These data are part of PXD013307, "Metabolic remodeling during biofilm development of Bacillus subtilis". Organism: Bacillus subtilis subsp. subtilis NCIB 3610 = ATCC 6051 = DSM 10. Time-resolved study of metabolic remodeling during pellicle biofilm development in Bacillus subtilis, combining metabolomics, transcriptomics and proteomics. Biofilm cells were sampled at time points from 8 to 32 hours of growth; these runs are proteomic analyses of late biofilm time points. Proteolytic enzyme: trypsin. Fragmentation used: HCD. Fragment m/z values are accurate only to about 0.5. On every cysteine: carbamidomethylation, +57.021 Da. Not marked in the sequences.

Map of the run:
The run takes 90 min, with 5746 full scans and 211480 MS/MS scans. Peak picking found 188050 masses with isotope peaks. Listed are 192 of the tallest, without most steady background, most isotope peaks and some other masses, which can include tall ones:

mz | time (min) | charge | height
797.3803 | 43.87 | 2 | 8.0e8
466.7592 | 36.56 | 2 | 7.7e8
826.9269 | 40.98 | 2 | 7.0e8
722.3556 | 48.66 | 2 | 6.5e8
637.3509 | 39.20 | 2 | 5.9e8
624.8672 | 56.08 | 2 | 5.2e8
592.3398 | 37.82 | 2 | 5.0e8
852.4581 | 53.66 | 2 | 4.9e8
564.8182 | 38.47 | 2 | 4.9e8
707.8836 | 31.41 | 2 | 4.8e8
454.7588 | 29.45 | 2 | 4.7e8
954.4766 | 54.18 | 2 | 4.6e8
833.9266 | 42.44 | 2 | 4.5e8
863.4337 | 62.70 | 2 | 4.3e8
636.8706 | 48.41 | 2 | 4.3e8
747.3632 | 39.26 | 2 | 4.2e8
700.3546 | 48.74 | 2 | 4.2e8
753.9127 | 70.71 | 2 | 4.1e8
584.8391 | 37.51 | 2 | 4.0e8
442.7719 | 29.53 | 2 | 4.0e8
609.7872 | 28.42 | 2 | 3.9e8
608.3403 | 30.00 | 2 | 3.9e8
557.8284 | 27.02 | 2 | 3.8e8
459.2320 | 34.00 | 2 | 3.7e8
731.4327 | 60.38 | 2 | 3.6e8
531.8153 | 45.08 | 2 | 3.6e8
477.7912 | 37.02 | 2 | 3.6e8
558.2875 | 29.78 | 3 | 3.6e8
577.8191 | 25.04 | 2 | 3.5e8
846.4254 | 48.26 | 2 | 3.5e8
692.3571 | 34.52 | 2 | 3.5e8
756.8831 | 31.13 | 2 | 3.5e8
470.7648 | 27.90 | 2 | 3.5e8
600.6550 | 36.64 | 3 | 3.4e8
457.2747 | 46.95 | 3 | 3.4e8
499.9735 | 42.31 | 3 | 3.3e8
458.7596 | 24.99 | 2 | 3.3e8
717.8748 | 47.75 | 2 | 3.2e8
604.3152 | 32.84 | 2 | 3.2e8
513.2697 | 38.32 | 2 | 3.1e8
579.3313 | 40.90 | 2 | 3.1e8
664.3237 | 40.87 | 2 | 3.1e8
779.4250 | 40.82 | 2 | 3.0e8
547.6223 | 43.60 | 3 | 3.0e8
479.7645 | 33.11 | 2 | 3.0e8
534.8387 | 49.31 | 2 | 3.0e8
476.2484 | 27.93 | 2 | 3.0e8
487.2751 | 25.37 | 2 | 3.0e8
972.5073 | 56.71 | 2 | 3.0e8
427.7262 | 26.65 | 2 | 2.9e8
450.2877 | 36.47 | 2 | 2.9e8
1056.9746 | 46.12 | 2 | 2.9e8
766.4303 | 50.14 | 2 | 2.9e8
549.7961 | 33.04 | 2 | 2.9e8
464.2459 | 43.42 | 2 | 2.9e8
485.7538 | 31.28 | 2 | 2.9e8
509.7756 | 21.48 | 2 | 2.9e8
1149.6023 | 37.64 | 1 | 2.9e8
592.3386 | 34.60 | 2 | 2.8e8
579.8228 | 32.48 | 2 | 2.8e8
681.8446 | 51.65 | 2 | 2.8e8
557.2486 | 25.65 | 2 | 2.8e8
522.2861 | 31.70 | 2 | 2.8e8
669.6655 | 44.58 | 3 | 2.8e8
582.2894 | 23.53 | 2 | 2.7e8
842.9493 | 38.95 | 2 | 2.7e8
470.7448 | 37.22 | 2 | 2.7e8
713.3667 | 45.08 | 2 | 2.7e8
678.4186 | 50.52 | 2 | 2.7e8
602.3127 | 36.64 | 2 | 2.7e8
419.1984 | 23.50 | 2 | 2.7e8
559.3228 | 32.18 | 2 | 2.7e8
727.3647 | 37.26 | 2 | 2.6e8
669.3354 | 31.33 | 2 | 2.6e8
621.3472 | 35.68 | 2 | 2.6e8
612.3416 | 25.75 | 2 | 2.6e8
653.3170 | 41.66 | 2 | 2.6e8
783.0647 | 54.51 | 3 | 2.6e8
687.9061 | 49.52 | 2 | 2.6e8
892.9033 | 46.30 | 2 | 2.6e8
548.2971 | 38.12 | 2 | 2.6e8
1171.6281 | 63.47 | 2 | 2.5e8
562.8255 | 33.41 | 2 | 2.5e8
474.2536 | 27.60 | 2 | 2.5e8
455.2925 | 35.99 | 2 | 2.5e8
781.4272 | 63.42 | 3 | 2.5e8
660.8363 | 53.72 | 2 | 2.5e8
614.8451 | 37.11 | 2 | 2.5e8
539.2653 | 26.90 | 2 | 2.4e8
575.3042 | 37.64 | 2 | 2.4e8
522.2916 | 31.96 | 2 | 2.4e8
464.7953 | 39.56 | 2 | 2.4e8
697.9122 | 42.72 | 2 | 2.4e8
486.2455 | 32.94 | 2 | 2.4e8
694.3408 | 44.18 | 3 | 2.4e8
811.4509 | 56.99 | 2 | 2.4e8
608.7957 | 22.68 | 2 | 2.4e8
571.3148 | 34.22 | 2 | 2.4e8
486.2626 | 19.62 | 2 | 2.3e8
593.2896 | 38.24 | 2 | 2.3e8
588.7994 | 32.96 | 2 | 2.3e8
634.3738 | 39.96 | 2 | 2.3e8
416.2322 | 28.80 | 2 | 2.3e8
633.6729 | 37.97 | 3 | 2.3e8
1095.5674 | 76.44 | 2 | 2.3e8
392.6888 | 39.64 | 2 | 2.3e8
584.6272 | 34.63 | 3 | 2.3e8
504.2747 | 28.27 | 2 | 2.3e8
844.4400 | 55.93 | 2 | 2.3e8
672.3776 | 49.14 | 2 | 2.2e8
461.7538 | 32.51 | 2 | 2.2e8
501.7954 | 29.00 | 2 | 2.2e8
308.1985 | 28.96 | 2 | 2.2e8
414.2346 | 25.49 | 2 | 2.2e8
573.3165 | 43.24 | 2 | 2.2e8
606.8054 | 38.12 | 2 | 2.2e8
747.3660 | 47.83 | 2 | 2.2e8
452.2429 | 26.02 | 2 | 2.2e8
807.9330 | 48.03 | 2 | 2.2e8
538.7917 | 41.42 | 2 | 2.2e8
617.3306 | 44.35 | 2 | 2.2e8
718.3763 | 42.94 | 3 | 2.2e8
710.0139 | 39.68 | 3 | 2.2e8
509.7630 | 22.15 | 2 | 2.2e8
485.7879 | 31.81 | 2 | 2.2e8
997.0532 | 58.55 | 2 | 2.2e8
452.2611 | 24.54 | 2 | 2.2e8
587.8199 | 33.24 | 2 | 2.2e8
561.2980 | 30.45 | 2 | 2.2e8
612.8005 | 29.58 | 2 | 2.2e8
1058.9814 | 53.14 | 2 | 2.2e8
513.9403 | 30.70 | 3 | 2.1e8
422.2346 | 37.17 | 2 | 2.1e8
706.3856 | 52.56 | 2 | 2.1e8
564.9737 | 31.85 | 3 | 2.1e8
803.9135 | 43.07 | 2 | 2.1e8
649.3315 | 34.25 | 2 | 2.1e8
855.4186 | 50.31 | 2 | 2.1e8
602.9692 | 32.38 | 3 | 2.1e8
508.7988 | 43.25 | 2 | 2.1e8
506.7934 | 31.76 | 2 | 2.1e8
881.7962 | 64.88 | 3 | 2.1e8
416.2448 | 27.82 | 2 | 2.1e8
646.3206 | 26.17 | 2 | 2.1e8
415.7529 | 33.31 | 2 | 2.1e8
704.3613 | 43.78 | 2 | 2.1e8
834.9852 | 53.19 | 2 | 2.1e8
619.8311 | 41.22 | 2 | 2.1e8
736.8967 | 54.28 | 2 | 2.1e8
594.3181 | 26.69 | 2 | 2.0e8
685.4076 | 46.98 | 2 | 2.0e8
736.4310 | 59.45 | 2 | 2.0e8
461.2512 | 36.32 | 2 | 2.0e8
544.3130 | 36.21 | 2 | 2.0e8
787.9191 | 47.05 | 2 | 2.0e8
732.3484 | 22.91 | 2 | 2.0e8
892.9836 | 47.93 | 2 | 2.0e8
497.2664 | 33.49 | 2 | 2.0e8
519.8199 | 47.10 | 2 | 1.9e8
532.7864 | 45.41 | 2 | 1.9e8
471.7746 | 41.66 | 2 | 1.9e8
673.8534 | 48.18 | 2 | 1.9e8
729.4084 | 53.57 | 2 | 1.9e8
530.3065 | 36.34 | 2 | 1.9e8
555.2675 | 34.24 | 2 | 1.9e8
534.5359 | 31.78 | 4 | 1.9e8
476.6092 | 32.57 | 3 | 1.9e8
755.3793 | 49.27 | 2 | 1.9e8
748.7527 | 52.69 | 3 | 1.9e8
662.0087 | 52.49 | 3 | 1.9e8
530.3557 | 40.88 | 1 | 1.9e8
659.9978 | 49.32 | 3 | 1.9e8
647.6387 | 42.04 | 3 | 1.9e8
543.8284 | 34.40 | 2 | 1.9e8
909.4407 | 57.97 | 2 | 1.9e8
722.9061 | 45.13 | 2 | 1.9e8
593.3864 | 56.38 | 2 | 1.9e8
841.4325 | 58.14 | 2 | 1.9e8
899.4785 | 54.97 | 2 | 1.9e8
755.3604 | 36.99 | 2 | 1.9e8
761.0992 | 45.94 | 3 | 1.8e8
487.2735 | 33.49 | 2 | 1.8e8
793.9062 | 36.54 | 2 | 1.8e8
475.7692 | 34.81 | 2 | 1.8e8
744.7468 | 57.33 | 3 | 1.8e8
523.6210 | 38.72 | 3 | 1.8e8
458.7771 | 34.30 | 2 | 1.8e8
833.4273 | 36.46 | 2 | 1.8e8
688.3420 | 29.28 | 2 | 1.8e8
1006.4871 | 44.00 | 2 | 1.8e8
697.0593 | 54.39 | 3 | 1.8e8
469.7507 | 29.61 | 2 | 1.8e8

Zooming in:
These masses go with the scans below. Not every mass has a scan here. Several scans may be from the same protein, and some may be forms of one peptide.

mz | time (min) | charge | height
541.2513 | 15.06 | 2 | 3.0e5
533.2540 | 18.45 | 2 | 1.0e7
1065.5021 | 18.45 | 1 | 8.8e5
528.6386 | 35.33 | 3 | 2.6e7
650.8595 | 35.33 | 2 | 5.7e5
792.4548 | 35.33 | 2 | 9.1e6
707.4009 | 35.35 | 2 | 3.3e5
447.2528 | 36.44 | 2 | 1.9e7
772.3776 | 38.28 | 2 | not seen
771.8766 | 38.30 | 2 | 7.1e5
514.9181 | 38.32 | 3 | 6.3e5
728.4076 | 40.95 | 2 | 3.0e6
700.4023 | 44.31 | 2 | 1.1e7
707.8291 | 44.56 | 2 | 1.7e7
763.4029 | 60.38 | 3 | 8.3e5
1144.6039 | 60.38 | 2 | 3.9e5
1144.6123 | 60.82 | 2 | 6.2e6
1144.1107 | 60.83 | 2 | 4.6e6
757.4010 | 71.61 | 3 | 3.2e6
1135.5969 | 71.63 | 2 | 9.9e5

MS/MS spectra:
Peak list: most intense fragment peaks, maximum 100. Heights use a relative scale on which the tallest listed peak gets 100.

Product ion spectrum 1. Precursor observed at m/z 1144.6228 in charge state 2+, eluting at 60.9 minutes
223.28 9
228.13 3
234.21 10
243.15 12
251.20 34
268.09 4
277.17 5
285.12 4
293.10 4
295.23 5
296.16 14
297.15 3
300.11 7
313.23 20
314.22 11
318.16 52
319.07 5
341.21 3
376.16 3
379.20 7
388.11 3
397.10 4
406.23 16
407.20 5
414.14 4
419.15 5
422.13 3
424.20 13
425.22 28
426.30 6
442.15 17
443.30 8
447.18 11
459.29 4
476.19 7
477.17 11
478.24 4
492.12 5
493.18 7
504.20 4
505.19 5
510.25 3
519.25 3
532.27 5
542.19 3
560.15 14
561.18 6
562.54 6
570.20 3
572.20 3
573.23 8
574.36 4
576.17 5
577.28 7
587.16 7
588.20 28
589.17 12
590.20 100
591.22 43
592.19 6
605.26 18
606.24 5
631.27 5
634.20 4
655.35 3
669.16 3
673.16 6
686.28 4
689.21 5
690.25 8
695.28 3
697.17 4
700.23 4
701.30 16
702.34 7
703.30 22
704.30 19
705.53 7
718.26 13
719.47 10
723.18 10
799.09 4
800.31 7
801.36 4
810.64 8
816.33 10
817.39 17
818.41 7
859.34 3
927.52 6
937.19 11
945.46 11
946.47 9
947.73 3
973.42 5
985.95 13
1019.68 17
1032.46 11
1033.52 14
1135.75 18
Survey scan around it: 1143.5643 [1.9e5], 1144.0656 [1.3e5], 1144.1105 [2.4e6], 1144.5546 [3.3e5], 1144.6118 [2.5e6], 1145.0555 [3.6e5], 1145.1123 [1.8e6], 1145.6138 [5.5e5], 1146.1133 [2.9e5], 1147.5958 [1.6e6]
Marked peaks:
379.20 y3 +GFR
493.18 y4 +N
590.20 y5 +P
703.30 y6 +L
816.33 y7 +I
1032.46 y9 +SE
313.23 b3 +QAL
442.15 b4 +E
605.26 b5 +Y
718.26 b6 +L
817.39 b7 +V
476.19 y4-NH3
572.20 y5-H2O
573.23 y5-NH3
686.28 y6-NH3
296.16 b3-NH3
424.20 b4-H2O
425.22 b4-NH3
587.16 b5-H2O
588.20 b5-NH3
700.23 b6-H2O
701.30 b6-NH3
800.31 b7-NH3
285.12 a3
414.14 a4
577.28 a5
690.25 a6
945.46 y8 or b8
426.30 b4-NH3 13C
574.36 y5-NH3 13C
589.17 b5-NH3 13C
591.22 y5 13C
606.24 b5 13C
702.34 b6-NH3 13C
801.36 b7-NH3 13C
818.41 b7 13C
Possible sequences:
1. QALEYLVQGGPVSEILPNGFR selected as M+1	likely
2. Q[Deamidated]ALEYLVQGGPVSEILPNGFR	long shot
From: Spore germination protein GerM (gerM, P39072)

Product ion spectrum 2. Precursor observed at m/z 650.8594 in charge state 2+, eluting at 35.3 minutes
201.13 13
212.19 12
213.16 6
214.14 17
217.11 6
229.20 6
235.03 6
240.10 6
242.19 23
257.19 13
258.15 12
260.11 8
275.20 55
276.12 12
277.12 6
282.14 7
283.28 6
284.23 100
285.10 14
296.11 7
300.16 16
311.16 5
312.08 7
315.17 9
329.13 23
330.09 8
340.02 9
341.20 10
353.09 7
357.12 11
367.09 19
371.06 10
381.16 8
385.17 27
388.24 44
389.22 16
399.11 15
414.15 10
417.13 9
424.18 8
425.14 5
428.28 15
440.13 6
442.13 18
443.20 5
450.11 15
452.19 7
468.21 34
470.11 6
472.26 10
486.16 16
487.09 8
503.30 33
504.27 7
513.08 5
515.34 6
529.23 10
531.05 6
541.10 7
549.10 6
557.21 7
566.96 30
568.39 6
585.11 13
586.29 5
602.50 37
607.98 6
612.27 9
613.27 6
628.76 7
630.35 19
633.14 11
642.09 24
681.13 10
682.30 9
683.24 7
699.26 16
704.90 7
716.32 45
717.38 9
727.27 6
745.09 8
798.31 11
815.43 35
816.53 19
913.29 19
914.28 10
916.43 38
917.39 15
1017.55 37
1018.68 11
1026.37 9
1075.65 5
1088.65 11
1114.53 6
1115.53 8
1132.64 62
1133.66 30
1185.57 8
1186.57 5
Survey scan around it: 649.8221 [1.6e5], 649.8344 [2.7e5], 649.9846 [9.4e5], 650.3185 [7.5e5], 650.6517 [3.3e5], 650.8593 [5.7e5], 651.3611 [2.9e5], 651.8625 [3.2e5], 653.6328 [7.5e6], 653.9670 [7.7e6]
Marked peaks:
275.20 y2 +KK
388.24 y3 +I
503.30 y4 +D
716.32 y6 +NV
815.43 y7 +V
916.43 y8 +T
1017.55 y9 +T
1132.64 y10 +D
566.96 y10++
284.23 b3 +PAD
385.17 b4 +T
486.16 b5 +T
585.11 b6 +V
699.26 b7 +N
798.31 b8 +V
913.29 b9 +D
1026.37 b10 +I
257.19 y2-H2O
1114.53 y10-H2O
1115.53 y10-NH3
1185.57 y11-H2O
367.09 b4-H2O
468.21 b5-H2O
357.12 a4
557.21 a6
602.50 y11++ or y5
642.09 precursor-H2O++
389.22 y3 13C
504.27 y4 13C
586.29 b6 13C
717.38 y6 13C
816.53 y7 13C
914.28 b9 13C
917.39 y8 13C
1018.68 y9 13C
1133.66 y10 13C
Possible sequences:
1. PADTTVNVDIKK	near certain
From: Spore germination protein GerM (gerM, P39072)

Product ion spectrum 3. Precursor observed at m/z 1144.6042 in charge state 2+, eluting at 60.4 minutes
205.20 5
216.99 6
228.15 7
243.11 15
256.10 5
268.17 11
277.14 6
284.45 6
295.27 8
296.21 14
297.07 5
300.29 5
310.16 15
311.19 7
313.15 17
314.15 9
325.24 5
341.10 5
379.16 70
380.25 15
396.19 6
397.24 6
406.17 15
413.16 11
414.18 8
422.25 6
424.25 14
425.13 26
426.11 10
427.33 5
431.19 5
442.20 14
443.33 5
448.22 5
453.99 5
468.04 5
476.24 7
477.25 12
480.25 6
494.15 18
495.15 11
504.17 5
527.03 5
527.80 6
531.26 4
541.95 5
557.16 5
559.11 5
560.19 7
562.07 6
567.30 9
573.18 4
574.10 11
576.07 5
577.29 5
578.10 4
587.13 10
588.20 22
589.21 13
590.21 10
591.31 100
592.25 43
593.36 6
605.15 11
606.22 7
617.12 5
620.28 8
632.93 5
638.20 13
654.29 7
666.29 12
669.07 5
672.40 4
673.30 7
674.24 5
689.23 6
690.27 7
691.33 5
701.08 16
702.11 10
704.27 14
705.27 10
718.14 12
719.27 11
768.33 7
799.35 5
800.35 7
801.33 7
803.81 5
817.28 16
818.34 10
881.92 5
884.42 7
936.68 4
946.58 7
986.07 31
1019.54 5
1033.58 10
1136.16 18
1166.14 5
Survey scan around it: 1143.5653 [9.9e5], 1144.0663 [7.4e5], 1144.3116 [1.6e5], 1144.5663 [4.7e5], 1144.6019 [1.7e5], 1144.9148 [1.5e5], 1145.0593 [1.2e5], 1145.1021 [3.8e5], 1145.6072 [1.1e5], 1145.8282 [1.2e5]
Marked peaks:
379.16 y3 +GFR
494.15 y4 +N[Deamidated]
591.31 y5 +P
704.27 y6 +L
1033.58 y9 +SEI
313.15 b3 +QAL
442.20 b4 +E
605.15 b5 +Y
476.24 y4-H2O
573.18 y5-H2O
574.10 y5-NH3
296.21 b3-NH3
424.25 b4-H2O
425.13 b4-NH3
587.13 b5-H2O
588.20 b5-NH3
577.29 a5
690.27 a6
817.28 b7 or y7
380.25 y3 13C
426.11 b4-NH3 13C
443.33 b4 13C
592.25 y5 13C
Possible sequences:
1. QALEYLVQGGPVSEILPN[Deamidated]GFR	very likely
From: Spore germination protein GerM (gerM, P39072)

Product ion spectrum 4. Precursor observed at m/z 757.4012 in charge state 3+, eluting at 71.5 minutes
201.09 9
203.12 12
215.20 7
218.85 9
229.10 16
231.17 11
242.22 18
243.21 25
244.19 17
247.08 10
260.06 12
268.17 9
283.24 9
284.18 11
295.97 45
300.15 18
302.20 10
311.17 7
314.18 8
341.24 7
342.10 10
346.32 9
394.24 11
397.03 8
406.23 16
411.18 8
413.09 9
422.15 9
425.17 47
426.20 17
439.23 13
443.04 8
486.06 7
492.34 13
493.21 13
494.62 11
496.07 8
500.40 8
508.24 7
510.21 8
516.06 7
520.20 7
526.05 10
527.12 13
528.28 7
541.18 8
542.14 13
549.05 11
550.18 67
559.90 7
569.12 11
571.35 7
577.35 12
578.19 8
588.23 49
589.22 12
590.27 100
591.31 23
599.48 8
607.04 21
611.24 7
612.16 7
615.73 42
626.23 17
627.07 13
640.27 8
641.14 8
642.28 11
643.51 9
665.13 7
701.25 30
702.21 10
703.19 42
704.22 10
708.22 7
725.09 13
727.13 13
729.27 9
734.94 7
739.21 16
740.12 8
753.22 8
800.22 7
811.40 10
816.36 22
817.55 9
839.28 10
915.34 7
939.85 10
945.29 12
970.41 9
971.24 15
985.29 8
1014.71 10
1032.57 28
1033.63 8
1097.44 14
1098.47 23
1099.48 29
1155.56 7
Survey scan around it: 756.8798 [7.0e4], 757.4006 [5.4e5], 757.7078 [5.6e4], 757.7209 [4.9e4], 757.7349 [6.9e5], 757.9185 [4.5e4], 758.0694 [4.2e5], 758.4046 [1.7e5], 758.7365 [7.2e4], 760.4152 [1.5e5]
Marked peaks:
493.21 y4
247.08 y4++
590.27 y5 +P
703.19 y6 +L
816.36 y7 +I
1032.57 y9 +SE
425.17 b4
588.23 b5 +Y
701.25 b6 +L
800.22 b7 +V
268.17 a3
295.97 b3 or y5++
426.20 b4 13C
589.22 b5 13C
591.31 y5 13C
702.21 b6 13C
704.22 y6 13C
817.55 y7 13C
1033.63 y9 13C
Possible sequences:
1. [Gln->pyro-Glu]-QALEYLVQGGPVSEILPNGFR	near certain
From: Spore germination protein GerM (gerM, P39072)

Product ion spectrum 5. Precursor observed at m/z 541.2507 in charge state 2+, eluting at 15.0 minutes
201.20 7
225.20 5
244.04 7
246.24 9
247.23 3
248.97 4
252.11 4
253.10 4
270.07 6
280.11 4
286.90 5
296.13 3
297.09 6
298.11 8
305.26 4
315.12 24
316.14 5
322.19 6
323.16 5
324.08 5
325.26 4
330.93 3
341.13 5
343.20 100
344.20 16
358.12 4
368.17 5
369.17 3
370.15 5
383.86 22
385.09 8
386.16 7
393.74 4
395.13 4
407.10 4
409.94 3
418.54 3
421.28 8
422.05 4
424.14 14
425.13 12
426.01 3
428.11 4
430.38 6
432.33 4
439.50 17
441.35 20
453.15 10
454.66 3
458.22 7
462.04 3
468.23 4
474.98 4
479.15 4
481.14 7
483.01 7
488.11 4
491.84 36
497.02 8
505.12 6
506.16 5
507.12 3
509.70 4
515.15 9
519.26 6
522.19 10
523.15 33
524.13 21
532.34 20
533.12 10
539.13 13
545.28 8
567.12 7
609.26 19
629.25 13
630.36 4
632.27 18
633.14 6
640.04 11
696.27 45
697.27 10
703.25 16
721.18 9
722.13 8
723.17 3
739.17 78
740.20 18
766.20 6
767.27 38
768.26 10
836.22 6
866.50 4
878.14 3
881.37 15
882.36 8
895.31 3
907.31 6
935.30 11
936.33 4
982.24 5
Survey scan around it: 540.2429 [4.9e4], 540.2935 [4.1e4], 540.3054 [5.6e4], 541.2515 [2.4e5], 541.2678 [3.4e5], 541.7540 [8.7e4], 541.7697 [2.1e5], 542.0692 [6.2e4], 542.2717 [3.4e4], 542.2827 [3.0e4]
Marked peaks:
322.19 y2 +M[Oxidation]R
421.28 y3 +V
522.19 y4 +T
609.26 y5 +S
696.27 y6 +S
767.27 y7 +A
895.31 y8 +Q
315.12 b3 +ADQ
386.16 b4 +A
907.31 b9
297.09 b3-H2O
298.11 b3-NH3
368.17 b4-H2O
358.12 a4
532.34 precursor-H2O++
697.27 y6 13C
768.26 y7 13C
Possible sequences:
1. ADQASSTVM[Oxidation]R	near certain
From: Spore germination protein GerM (gerM, P39072)

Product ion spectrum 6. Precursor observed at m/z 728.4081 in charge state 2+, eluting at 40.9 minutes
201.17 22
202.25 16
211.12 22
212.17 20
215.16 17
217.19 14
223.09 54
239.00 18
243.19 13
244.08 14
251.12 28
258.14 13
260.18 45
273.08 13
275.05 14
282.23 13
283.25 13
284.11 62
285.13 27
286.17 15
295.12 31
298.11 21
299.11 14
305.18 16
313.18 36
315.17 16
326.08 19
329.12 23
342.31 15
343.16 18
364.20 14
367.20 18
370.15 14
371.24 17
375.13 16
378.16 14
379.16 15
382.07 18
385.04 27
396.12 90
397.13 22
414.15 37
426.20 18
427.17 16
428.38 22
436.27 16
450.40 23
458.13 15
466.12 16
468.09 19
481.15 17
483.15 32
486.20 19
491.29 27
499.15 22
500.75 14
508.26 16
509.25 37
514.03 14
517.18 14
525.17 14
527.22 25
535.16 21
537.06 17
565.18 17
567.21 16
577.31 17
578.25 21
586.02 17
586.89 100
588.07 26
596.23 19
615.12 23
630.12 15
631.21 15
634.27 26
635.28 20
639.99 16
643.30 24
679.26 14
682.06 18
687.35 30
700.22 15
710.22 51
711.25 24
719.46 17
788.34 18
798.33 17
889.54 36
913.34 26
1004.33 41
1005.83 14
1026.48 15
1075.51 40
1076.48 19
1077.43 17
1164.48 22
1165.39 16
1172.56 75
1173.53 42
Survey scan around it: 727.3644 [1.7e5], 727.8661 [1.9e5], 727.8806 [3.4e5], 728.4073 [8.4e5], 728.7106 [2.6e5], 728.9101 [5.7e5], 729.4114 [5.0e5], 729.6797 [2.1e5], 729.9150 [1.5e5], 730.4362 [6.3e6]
Marked peaks:
260.18 y2 +IK
375.13 y3 +D
687.35 y6 +VNV
788.34 y7 +T
889.54 y8 +T
1004.33 y9 +D
1075.51 y10 +A
1172.56 y11 +P
586.89 y11++
643.30 y12++ +L
284.11 b3 +AVL
567.21 b6 +PAD
719.46 precursor-H2O++
1076.48 y10 13C
1173.53 y11 13C
Possible sequences:
1. AVLPADTTVNVDIK	near certain
From: Spore germination protein GerM (gerM, P39072)

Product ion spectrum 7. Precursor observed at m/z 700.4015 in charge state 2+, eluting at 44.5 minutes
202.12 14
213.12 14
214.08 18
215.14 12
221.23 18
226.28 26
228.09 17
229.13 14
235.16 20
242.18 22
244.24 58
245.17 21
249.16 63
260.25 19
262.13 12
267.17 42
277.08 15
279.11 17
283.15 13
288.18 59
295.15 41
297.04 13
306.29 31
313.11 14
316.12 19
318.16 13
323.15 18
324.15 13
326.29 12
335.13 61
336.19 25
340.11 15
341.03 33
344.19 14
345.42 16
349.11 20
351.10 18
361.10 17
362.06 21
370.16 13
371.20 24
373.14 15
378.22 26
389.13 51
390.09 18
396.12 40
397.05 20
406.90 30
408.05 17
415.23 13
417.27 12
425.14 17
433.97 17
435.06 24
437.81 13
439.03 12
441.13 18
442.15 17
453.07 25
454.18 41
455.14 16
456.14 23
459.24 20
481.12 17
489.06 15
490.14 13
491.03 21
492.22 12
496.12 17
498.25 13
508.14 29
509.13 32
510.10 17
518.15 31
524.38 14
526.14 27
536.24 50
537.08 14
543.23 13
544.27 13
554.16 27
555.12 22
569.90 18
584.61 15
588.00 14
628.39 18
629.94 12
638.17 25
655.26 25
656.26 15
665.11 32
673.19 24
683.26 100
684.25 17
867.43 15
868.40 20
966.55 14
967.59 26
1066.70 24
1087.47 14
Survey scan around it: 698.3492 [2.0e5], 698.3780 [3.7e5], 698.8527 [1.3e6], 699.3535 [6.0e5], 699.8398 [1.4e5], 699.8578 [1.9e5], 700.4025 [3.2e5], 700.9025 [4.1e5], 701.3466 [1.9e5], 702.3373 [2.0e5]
Marked peaks:
244.24 y2 +PK
454.18 y4 +PL
867.43 y8
966.55 y9 +V
335.13 b3 +NGY
318.16 b3-NH3
417.27 b4-NH3
455.14 y4 13C
Possible sequences:
1. NGYVVAQTLPLPK	very likely
From: Spore germination protein GerM (gerM, P39072)

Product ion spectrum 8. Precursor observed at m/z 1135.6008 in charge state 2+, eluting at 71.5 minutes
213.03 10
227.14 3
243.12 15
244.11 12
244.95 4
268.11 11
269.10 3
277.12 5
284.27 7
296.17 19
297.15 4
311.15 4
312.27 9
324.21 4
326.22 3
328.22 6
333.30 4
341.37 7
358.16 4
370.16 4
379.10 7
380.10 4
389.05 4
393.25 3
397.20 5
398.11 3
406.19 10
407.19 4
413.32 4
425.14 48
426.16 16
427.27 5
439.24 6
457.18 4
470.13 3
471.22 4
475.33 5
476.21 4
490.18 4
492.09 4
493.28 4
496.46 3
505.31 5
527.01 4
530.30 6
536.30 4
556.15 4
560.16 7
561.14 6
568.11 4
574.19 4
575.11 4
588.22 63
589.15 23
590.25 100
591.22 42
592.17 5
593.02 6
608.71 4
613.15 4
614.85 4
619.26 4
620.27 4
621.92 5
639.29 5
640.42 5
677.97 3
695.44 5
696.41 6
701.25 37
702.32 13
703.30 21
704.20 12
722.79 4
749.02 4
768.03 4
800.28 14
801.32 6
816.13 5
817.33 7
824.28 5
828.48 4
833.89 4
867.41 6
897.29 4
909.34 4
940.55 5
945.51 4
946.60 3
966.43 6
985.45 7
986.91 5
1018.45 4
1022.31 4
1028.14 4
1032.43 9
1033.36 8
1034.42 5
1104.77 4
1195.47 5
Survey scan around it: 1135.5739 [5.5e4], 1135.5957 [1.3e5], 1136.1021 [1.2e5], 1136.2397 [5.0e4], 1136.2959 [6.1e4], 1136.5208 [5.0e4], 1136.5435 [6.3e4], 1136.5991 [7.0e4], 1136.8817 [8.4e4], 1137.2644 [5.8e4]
Same neutral mass as scan 4, in a different charge state and at about the same time. The peaks in common include scan 4's b4, b5, b6, b7, y5, y6 and y9.
Marked peaks:
379.10 y3 +GFR
590.25 y5 +PN
703.30 y6 +L
945.51 y8 +EI
1032.43 y9 +S
296.17 b3 +[Gln->pyro-Glu]-QAL
425.14 b4 +E
588.22 b5 +Y
701.25 b6 +L
800.28 b7 +V
985.45 b9 +QG
268.11 a3
397.20 a4
426.16 b4 13C
589.15 b5 13C
591.22 y5 13C
702.32 b6 13C
704.20 y6 13C
801.32 b7 13C
Possible sequences:
1. [Gln->pyro-Glu]-QALEYLVQGGPVSEILPNGFR	near certain
From: Spore germination protein GerM (gerM, P39072)

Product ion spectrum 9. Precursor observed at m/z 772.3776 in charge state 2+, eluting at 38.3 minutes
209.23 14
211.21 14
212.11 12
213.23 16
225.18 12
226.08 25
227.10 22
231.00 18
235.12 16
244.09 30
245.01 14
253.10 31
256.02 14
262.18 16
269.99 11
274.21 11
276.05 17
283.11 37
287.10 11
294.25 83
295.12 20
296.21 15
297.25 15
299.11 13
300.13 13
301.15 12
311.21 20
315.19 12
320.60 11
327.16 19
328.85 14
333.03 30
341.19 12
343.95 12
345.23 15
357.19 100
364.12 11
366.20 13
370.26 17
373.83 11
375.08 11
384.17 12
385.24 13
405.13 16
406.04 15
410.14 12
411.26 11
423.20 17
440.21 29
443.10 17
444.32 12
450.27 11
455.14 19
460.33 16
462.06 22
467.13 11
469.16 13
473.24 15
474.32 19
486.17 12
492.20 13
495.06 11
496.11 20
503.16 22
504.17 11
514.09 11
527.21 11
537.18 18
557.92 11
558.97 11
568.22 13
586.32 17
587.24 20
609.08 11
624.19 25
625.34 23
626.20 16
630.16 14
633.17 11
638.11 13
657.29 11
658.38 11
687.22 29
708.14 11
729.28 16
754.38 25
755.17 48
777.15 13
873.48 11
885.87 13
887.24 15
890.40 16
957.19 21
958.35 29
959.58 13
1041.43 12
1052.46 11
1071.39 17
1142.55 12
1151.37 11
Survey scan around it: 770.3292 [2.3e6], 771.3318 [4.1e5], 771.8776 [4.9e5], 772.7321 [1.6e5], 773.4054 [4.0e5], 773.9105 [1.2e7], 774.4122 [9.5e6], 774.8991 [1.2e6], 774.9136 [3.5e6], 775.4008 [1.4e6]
Marked peaks:
294.25 y2 +FK
423.20 y3 +E
537.18 y4 +N
624.19 y5 +S
957.19 y8 +ADF
244.09 b2 +KD
473.24 b5 +GTA
586.32 b6 +I
657.29 b7 +A
226.08 b2-H2O
283.11 b3-H2O
384.17 b4-H2O
385.24 b4-NH3
455.14 b5-H2O
568.22 b6-H2O
754.38 b8-H2O or y6-NH3
Possible sequences:
1. KDGTAIADFSNEFK selected as M+1	likely
2. KDGTAIADFSN[Deamidated]EFK	long shot
From: Spore germination protein GerM (gerM, P39072)

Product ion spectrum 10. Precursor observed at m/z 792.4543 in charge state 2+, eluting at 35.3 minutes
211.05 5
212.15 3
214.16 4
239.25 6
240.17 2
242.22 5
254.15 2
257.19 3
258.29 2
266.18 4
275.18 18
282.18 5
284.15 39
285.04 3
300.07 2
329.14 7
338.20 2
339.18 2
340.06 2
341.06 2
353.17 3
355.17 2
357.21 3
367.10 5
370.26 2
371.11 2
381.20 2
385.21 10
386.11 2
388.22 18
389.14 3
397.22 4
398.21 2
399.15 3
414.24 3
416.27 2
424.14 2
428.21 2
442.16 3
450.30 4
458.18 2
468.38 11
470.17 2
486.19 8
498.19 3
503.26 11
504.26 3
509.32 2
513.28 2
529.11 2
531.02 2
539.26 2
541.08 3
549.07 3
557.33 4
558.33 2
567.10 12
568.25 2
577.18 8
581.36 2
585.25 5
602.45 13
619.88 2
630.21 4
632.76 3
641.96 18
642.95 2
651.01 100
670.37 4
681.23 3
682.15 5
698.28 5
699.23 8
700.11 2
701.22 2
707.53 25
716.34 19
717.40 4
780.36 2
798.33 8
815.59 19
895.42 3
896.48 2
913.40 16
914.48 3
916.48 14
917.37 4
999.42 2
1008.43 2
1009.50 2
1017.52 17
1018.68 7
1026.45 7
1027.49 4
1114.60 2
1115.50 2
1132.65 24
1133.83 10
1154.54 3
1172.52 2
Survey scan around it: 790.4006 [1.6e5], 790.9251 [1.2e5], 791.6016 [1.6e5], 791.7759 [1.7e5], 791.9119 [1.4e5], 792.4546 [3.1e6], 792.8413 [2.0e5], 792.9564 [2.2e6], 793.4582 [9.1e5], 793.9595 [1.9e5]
Against scan 6, this peptide measures about 128.09 Da heavier. The peaks in common include scan 6's b3. Moved by the same mass: scan 6's y2 to 388.22 (y3 here), y3 to 503.26 (y4 here), y6 to 815.59 (y7 here), y7 to 916.48 (y8 here), y8 to 1017.52 (y9 here).
Marked peaks:
275.18 y2 +KK
388.22 y3 +I
503.26 y4 +D
716.34 y6 +NV
815.59 y7 +V
916.48 y8 +T
1017.52 y9 +T
1132.65 y10 +D
651.01 y12++ +PA
707.53 y13++ +L
284.15 b3 +AVL
381.20 b4 +P
257.19 y2-H2O
486.19 y4-NH3
798.33 y7-NH3
641.96 y12-H2O++
266.18 b3-H2O
353.17 a4
424.14 a5
567.10 y10++ or b6
602.45 y5 or y11++
389.14 y3 13C
504.26 y4 13C
717.40 y6 13C
917.37 y8 13C
1018.68 y9 13C
1133.83 y10 13C
Possible sequences:
1. AVLPADTTVNVDIKK	near certain
From: Spore germination protein GerM (gerM, P39072)

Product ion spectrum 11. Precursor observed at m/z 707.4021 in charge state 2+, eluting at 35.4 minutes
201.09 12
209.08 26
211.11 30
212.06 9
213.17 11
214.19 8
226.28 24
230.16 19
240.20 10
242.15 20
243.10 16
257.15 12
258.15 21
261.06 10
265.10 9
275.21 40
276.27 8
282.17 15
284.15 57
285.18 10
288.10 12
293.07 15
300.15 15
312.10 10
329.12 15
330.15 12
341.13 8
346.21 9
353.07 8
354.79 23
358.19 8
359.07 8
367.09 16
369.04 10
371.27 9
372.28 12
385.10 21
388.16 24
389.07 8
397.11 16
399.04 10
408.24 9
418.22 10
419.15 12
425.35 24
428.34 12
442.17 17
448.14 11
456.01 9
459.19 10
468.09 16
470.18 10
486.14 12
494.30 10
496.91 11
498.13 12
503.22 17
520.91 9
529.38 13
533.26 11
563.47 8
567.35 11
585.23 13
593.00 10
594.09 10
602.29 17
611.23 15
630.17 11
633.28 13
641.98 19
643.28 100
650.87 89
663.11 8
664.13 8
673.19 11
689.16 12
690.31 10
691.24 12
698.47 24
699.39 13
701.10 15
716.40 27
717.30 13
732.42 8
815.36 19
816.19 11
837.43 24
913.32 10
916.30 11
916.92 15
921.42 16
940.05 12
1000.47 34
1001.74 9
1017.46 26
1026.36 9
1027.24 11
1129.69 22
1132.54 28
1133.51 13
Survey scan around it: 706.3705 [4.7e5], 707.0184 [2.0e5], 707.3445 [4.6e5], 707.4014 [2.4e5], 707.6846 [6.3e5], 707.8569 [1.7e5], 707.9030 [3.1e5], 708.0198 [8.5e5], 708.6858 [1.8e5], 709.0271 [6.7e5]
Against scan 2, the neutral mass is about 113.09 Da heavier. The two peak together, so the shorter may have broken off the longer in the ion source. Recurring here: scan 2's y2, y3, y4, y6, y7, y8, y9 and y10. Shifted by that mass: scan 2's b3 to 397.11 (b4 here), b4 to 498.13 (b5 here), b9 to 1026.36 (b10 here).
Marked peaks:
275.21 y2 +KK
388.16 y3 +I
503.22 y4 +D
602.29 y5 +V
716.40 y6 +N
815.36 y7 +V
916.30 y8 +T
1017.46 y9 +T
1132.54 y10 +D
650.87 y12++ +PA
211.11 b2 +LP
282.17 b3 +A
397.11 b4 +D
498.13 b5 +T
1026.36 b10
257.15 y2-H2O
1000.47 y9-NH3
470.18 a5
389.07 y3 13C
717.30 y6 13C
816.19 y7 13C
1133.51 y10 13C
Possible sequences:
1. LPADTTVNVDIKK	near certain
From: Spore germination protein GerM (gerM, P39072)

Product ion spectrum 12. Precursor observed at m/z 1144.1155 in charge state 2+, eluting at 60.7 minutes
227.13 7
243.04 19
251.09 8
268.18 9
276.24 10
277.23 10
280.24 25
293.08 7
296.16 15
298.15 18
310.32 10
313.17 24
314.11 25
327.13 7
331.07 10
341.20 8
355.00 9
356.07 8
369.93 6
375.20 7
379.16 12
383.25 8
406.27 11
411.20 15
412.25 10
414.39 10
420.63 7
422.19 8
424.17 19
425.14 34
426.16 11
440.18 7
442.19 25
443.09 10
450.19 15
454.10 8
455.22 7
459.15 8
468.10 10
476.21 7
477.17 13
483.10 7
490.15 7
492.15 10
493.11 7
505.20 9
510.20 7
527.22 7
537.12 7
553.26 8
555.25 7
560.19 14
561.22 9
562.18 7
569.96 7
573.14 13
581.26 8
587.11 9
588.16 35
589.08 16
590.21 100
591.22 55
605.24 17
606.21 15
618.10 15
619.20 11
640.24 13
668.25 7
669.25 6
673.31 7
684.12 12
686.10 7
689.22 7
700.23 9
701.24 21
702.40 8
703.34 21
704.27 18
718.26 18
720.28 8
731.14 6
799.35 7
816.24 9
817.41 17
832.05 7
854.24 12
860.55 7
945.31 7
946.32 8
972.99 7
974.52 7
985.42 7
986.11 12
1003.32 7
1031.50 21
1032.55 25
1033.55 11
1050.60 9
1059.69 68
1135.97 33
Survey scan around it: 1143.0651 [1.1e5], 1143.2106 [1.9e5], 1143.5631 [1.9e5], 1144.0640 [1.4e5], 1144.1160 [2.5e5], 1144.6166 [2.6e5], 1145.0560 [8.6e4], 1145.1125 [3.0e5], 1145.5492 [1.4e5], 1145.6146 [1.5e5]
Relative to scan 3, the neutral mass is about 0.98 Da lighter. The peaks in common include scan 3's b3, b4, b5 and y3.
Marked peaks:
379.16 y3 +GFR
590.21 y5 +PN
703.34 y6 +L
1032.55 y9 +SEI
313.17 b3 +QAL
442.19 b4 +E
605.24 b5 +Y
718.26 b6 +L
817.41 b7 +V
1059.69 b10 +QGG
476.21 y4-NH3
296.16 b3-NH3
424.17 b4-H2O
425.14 b4-NH3
588.16 b5-NH3
701.24 b6-NH3
985.42 b9-NH3
974.52 a9
1135.97 precursor-NH3++
426.16 b4-NH3 13C
443.09 b4 13C
589.08 b5-NH3 13C
702.40 b6-NH3 13C
1033.55 y9 13C
Possible sequences:
1. QALEYLVQGGPVSEILPNGFR	near certain
From: Spore germination protein GerM (gerM, P39072)

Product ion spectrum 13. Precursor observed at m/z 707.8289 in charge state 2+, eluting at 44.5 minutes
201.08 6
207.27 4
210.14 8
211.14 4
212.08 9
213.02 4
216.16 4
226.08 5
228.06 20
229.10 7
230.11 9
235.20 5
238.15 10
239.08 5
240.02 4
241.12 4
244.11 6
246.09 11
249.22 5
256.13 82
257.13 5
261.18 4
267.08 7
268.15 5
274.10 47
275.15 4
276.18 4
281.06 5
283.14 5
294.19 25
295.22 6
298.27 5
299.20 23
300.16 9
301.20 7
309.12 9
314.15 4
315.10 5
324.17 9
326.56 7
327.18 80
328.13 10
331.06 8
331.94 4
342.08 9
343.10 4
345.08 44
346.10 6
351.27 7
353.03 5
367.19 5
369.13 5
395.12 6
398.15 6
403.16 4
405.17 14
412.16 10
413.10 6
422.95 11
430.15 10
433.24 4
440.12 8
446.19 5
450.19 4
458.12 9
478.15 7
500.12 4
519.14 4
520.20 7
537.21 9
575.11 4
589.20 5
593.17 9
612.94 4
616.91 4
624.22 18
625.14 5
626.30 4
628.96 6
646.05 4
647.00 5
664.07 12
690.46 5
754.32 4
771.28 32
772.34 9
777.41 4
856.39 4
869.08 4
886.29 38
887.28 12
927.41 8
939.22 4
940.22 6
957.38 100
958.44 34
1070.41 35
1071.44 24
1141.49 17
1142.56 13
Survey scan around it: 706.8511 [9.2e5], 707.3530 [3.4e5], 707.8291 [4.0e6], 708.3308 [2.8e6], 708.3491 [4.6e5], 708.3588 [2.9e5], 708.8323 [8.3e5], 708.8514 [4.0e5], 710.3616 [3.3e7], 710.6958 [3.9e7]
Marked peaks:
294.19 y2 +FK
537.21 y4 +NE
624.22 y5 +S
771.28 y6 +F
886.29 y7 +D
957.38 y8 +A
1070.41 y9 +I
1141.49 y10 +A
274.10 b3 +DGT
345.08 b4 +A
458.12 b5 +I
405.17 y3-H2O
519.14 y4-H2O
520.20 y4-NH3
754.32 y6-NH3
256.13 b3-H2O
327.18 b4-H2O
440.12 b5-H2O
246.09 a3
430.15 a5
625.14 y5 13C
772.34 y6 13C
887.28 y7 13C
958.44 y8 13C
1071.44 y9 13C
1142.56 y10 13C
Possible sequences:
1. DGTAIADFSNEFK	near certain
From: Spore germination protein GerM (gerM, P39072)

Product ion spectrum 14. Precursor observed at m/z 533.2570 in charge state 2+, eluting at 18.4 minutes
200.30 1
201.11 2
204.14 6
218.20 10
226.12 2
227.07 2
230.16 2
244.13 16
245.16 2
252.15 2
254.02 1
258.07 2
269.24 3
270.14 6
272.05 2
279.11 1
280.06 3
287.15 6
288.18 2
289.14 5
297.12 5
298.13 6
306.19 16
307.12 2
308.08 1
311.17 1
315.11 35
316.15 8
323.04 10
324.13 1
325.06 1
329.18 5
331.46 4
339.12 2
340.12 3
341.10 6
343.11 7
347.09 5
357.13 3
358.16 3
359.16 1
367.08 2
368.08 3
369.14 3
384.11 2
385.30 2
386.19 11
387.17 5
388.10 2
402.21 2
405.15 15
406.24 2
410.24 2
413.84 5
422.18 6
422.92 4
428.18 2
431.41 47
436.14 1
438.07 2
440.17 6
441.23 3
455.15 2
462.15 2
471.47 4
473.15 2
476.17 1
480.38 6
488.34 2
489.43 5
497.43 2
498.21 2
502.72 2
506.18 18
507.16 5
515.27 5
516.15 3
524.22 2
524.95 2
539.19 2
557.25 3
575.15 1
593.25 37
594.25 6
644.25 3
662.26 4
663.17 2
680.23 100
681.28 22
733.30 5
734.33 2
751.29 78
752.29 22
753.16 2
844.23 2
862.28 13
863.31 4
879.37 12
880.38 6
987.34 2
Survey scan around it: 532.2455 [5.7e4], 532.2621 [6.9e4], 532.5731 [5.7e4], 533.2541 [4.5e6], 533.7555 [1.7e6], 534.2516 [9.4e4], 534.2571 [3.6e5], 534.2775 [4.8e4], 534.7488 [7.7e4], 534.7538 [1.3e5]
Compared with scan 5, this peptide measures about 15.99 Da lighter. Shared peaks include that scan's b3 and b4. Moved by the same mass: that scan's y2 to 306.19, y3 to 405.15, y4 to 506.18, y5 to 593.25, y6 to 680.23.
Marked peaks:
306.19 y2 +MR
405.15 y3 +V
506.18 y4 +T
593.25 y5 +S
680.23 y6 +S
751.29 y7 +A
879.37 y8 +Q
315.11 b3 +ADQ
386.19 b4 +A
473.15 b5 +S
662.26 y6-H2O
733.30 y7-H2O
862.28 y8-NH3
431.41 y8-H2O++
298.13 b3-NH3
368.08 b4-H2O
455.15 b5-H2O
644.25 b7-NH3
287.15 a3
358.16 a4
406.24 y3 13C
507.16 y4 13C
594.25 y5 13C
663.17 y6-H2O 13C
681.28 y6 13C
752.29 y7 13C
880.38 y8 13C
Possible sequences:
1. ADQASSTVMR	very likely
From: Spore germination protein GerM (gerM, P39072)

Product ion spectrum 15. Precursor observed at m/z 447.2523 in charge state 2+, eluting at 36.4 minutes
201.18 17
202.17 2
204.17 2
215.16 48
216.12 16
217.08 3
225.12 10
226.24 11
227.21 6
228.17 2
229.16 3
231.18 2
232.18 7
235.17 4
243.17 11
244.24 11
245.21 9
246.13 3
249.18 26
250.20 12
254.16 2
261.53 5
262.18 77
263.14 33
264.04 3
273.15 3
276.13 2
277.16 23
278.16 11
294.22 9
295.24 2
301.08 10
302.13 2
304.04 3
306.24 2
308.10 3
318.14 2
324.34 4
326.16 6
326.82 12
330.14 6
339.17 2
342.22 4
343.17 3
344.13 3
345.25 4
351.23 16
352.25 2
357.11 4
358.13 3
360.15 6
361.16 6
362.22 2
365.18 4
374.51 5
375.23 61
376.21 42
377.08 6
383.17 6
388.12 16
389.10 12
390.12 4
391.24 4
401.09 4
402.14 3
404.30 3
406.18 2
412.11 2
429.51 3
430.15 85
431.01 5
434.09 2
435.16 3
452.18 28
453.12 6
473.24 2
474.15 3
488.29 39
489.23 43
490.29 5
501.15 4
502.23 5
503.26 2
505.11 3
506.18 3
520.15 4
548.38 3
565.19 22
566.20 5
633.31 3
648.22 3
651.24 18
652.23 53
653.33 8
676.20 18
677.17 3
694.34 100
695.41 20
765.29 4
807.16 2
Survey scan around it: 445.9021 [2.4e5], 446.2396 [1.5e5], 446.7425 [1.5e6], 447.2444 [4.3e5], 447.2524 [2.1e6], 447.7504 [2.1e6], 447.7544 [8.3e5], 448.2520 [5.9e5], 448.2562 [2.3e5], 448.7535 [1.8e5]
Marked peaks:
262.18 y2 +DK
375.23 y3 +I
488.29 y4 +L
651.24 y5 +Y
243.17 b2 +EL
633.31 y5-H2O
225.12 b2-H2O
388.12 b3-H2O
215.16 a2
Possible sequences:
1. ELYLIDK	likely
From: Spore germination protein GerM (gerM, P39072), if the peptide is right

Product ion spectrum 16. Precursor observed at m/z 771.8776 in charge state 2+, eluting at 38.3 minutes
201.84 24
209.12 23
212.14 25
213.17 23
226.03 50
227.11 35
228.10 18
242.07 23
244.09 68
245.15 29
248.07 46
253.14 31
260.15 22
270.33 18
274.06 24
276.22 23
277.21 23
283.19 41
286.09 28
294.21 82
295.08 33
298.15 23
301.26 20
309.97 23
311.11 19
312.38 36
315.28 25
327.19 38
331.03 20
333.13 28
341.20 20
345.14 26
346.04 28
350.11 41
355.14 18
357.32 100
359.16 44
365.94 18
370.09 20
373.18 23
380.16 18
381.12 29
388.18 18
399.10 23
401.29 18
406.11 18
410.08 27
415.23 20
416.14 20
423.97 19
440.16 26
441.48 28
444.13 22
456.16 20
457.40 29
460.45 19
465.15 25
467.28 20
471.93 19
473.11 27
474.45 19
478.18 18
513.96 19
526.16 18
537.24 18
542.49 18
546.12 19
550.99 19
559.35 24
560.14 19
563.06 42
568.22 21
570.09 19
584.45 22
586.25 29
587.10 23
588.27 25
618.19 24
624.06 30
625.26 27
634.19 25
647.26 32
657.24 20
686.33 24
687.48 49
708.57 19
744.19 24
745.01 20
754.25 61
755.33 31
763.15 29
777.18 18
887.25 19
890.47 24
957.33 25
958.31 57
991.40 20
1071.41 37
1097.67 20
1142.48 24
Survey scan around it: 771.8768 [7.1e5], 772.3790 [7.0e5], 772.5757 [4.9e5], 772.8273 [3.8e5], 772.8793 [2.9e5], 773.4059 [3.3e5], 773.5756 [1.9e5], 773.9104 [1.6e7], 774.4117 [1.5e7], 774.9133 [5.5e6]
Compared with scan 13, this peptide measures about 128.10 Da heavier. Recurring here: scan 13's y2, y4, y5 and y8. Moved by the same mass: scan 13's b4 to 473.11 (b5 here), b5 to 586.25 (b6 here).
Marked peaks:
294.21 y2 +FK
537.24 y4 +NE
624.06 y5 +S
957.33 y8 +ADF
244.09 b2 +KD
301.26 b3 +G
473.11 b5 +TA
586.25 b6 +I
657.24 b7 +A
276.22 y2-H2O
226.03 b2-H2O
283.19 b3-H2O
456.16 b5-NH3
568.22 b6-H2O
754.25 b8-H2O or y6-NH3
Possible sequences:
1. KDGTAIADFSNEFK	near certain
From: Spore germination protein GerM (gerM, P39072)

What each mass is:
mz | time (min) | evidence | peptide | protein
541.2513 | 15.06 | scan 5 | ADQASSTVM[Oxidation]R | gerM
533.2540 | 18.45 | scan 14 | ADQASSTVMR | gerM
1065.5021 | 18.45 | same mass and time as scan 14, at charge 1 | ADQASSTVMR | gerM
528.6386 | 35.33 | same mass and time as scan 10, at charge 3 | AVLPADTTVNVDIKK | gerM
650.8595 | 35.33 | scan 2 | PADTTVNVDIKK | gerM
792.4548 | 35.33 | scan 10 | AVLPADTTVNVDIKK | gerM
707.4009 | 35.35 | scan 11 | LPADTTVNVDIKK | gerM
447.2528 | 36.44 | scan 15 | ELYLIDK (uncertain) | gerM, if the peptide is right
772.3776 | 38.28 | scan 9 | KDGTAIADFSNEFK selected as M+1 (uncertain) | gerM
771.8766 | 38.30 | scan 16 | KDGTAIADFSNEFK | gerM
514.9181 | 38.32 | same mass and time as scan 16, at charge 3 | KDGTAIADFSNEFK | gerM
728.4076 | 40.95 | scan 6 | AVLPADTTVNVDIK | gerM
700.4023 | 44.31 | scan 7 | NGYVVAQTLPLPK | gerM
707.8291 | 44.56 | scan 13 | DGTAIADFSNEFK | gerM
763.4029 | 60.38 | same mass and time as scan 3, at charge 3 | QALEYLVQGGPVSEILPN[Deamidated]GFR | gerM
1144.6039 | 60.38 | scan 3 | QALEYLVQGGPVSEILPN[Deamidated]GFR | gerM
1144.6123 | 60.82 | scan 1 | QALEYLVQGGPVSEILPNGFR selected as M+1 (uncertain) | gerM
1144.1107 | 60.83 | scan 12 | QALEYLVQGGPVSEILPNGFR | gerM
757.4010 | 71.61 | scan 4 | [Gln->pyro-Glu]-QALEYLVQGGPVSEILPNGFR | gerM
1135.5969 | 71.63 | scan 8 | [Gln->pyro-Glu]-QALEYLVQGGPVSEILPNGFR | gerM

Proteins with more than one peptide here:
- Scans 1, 2, 3, 4, 5, 6, 7, 8, 9, 10, 11, 12, 13, 14 and 16: 9 peptides of Spore germination protein GerM (gerM, P39072). These scans cover residues 70-79, 87-99 and 106-154 of its 366 residues. Scan 15 may belong here too.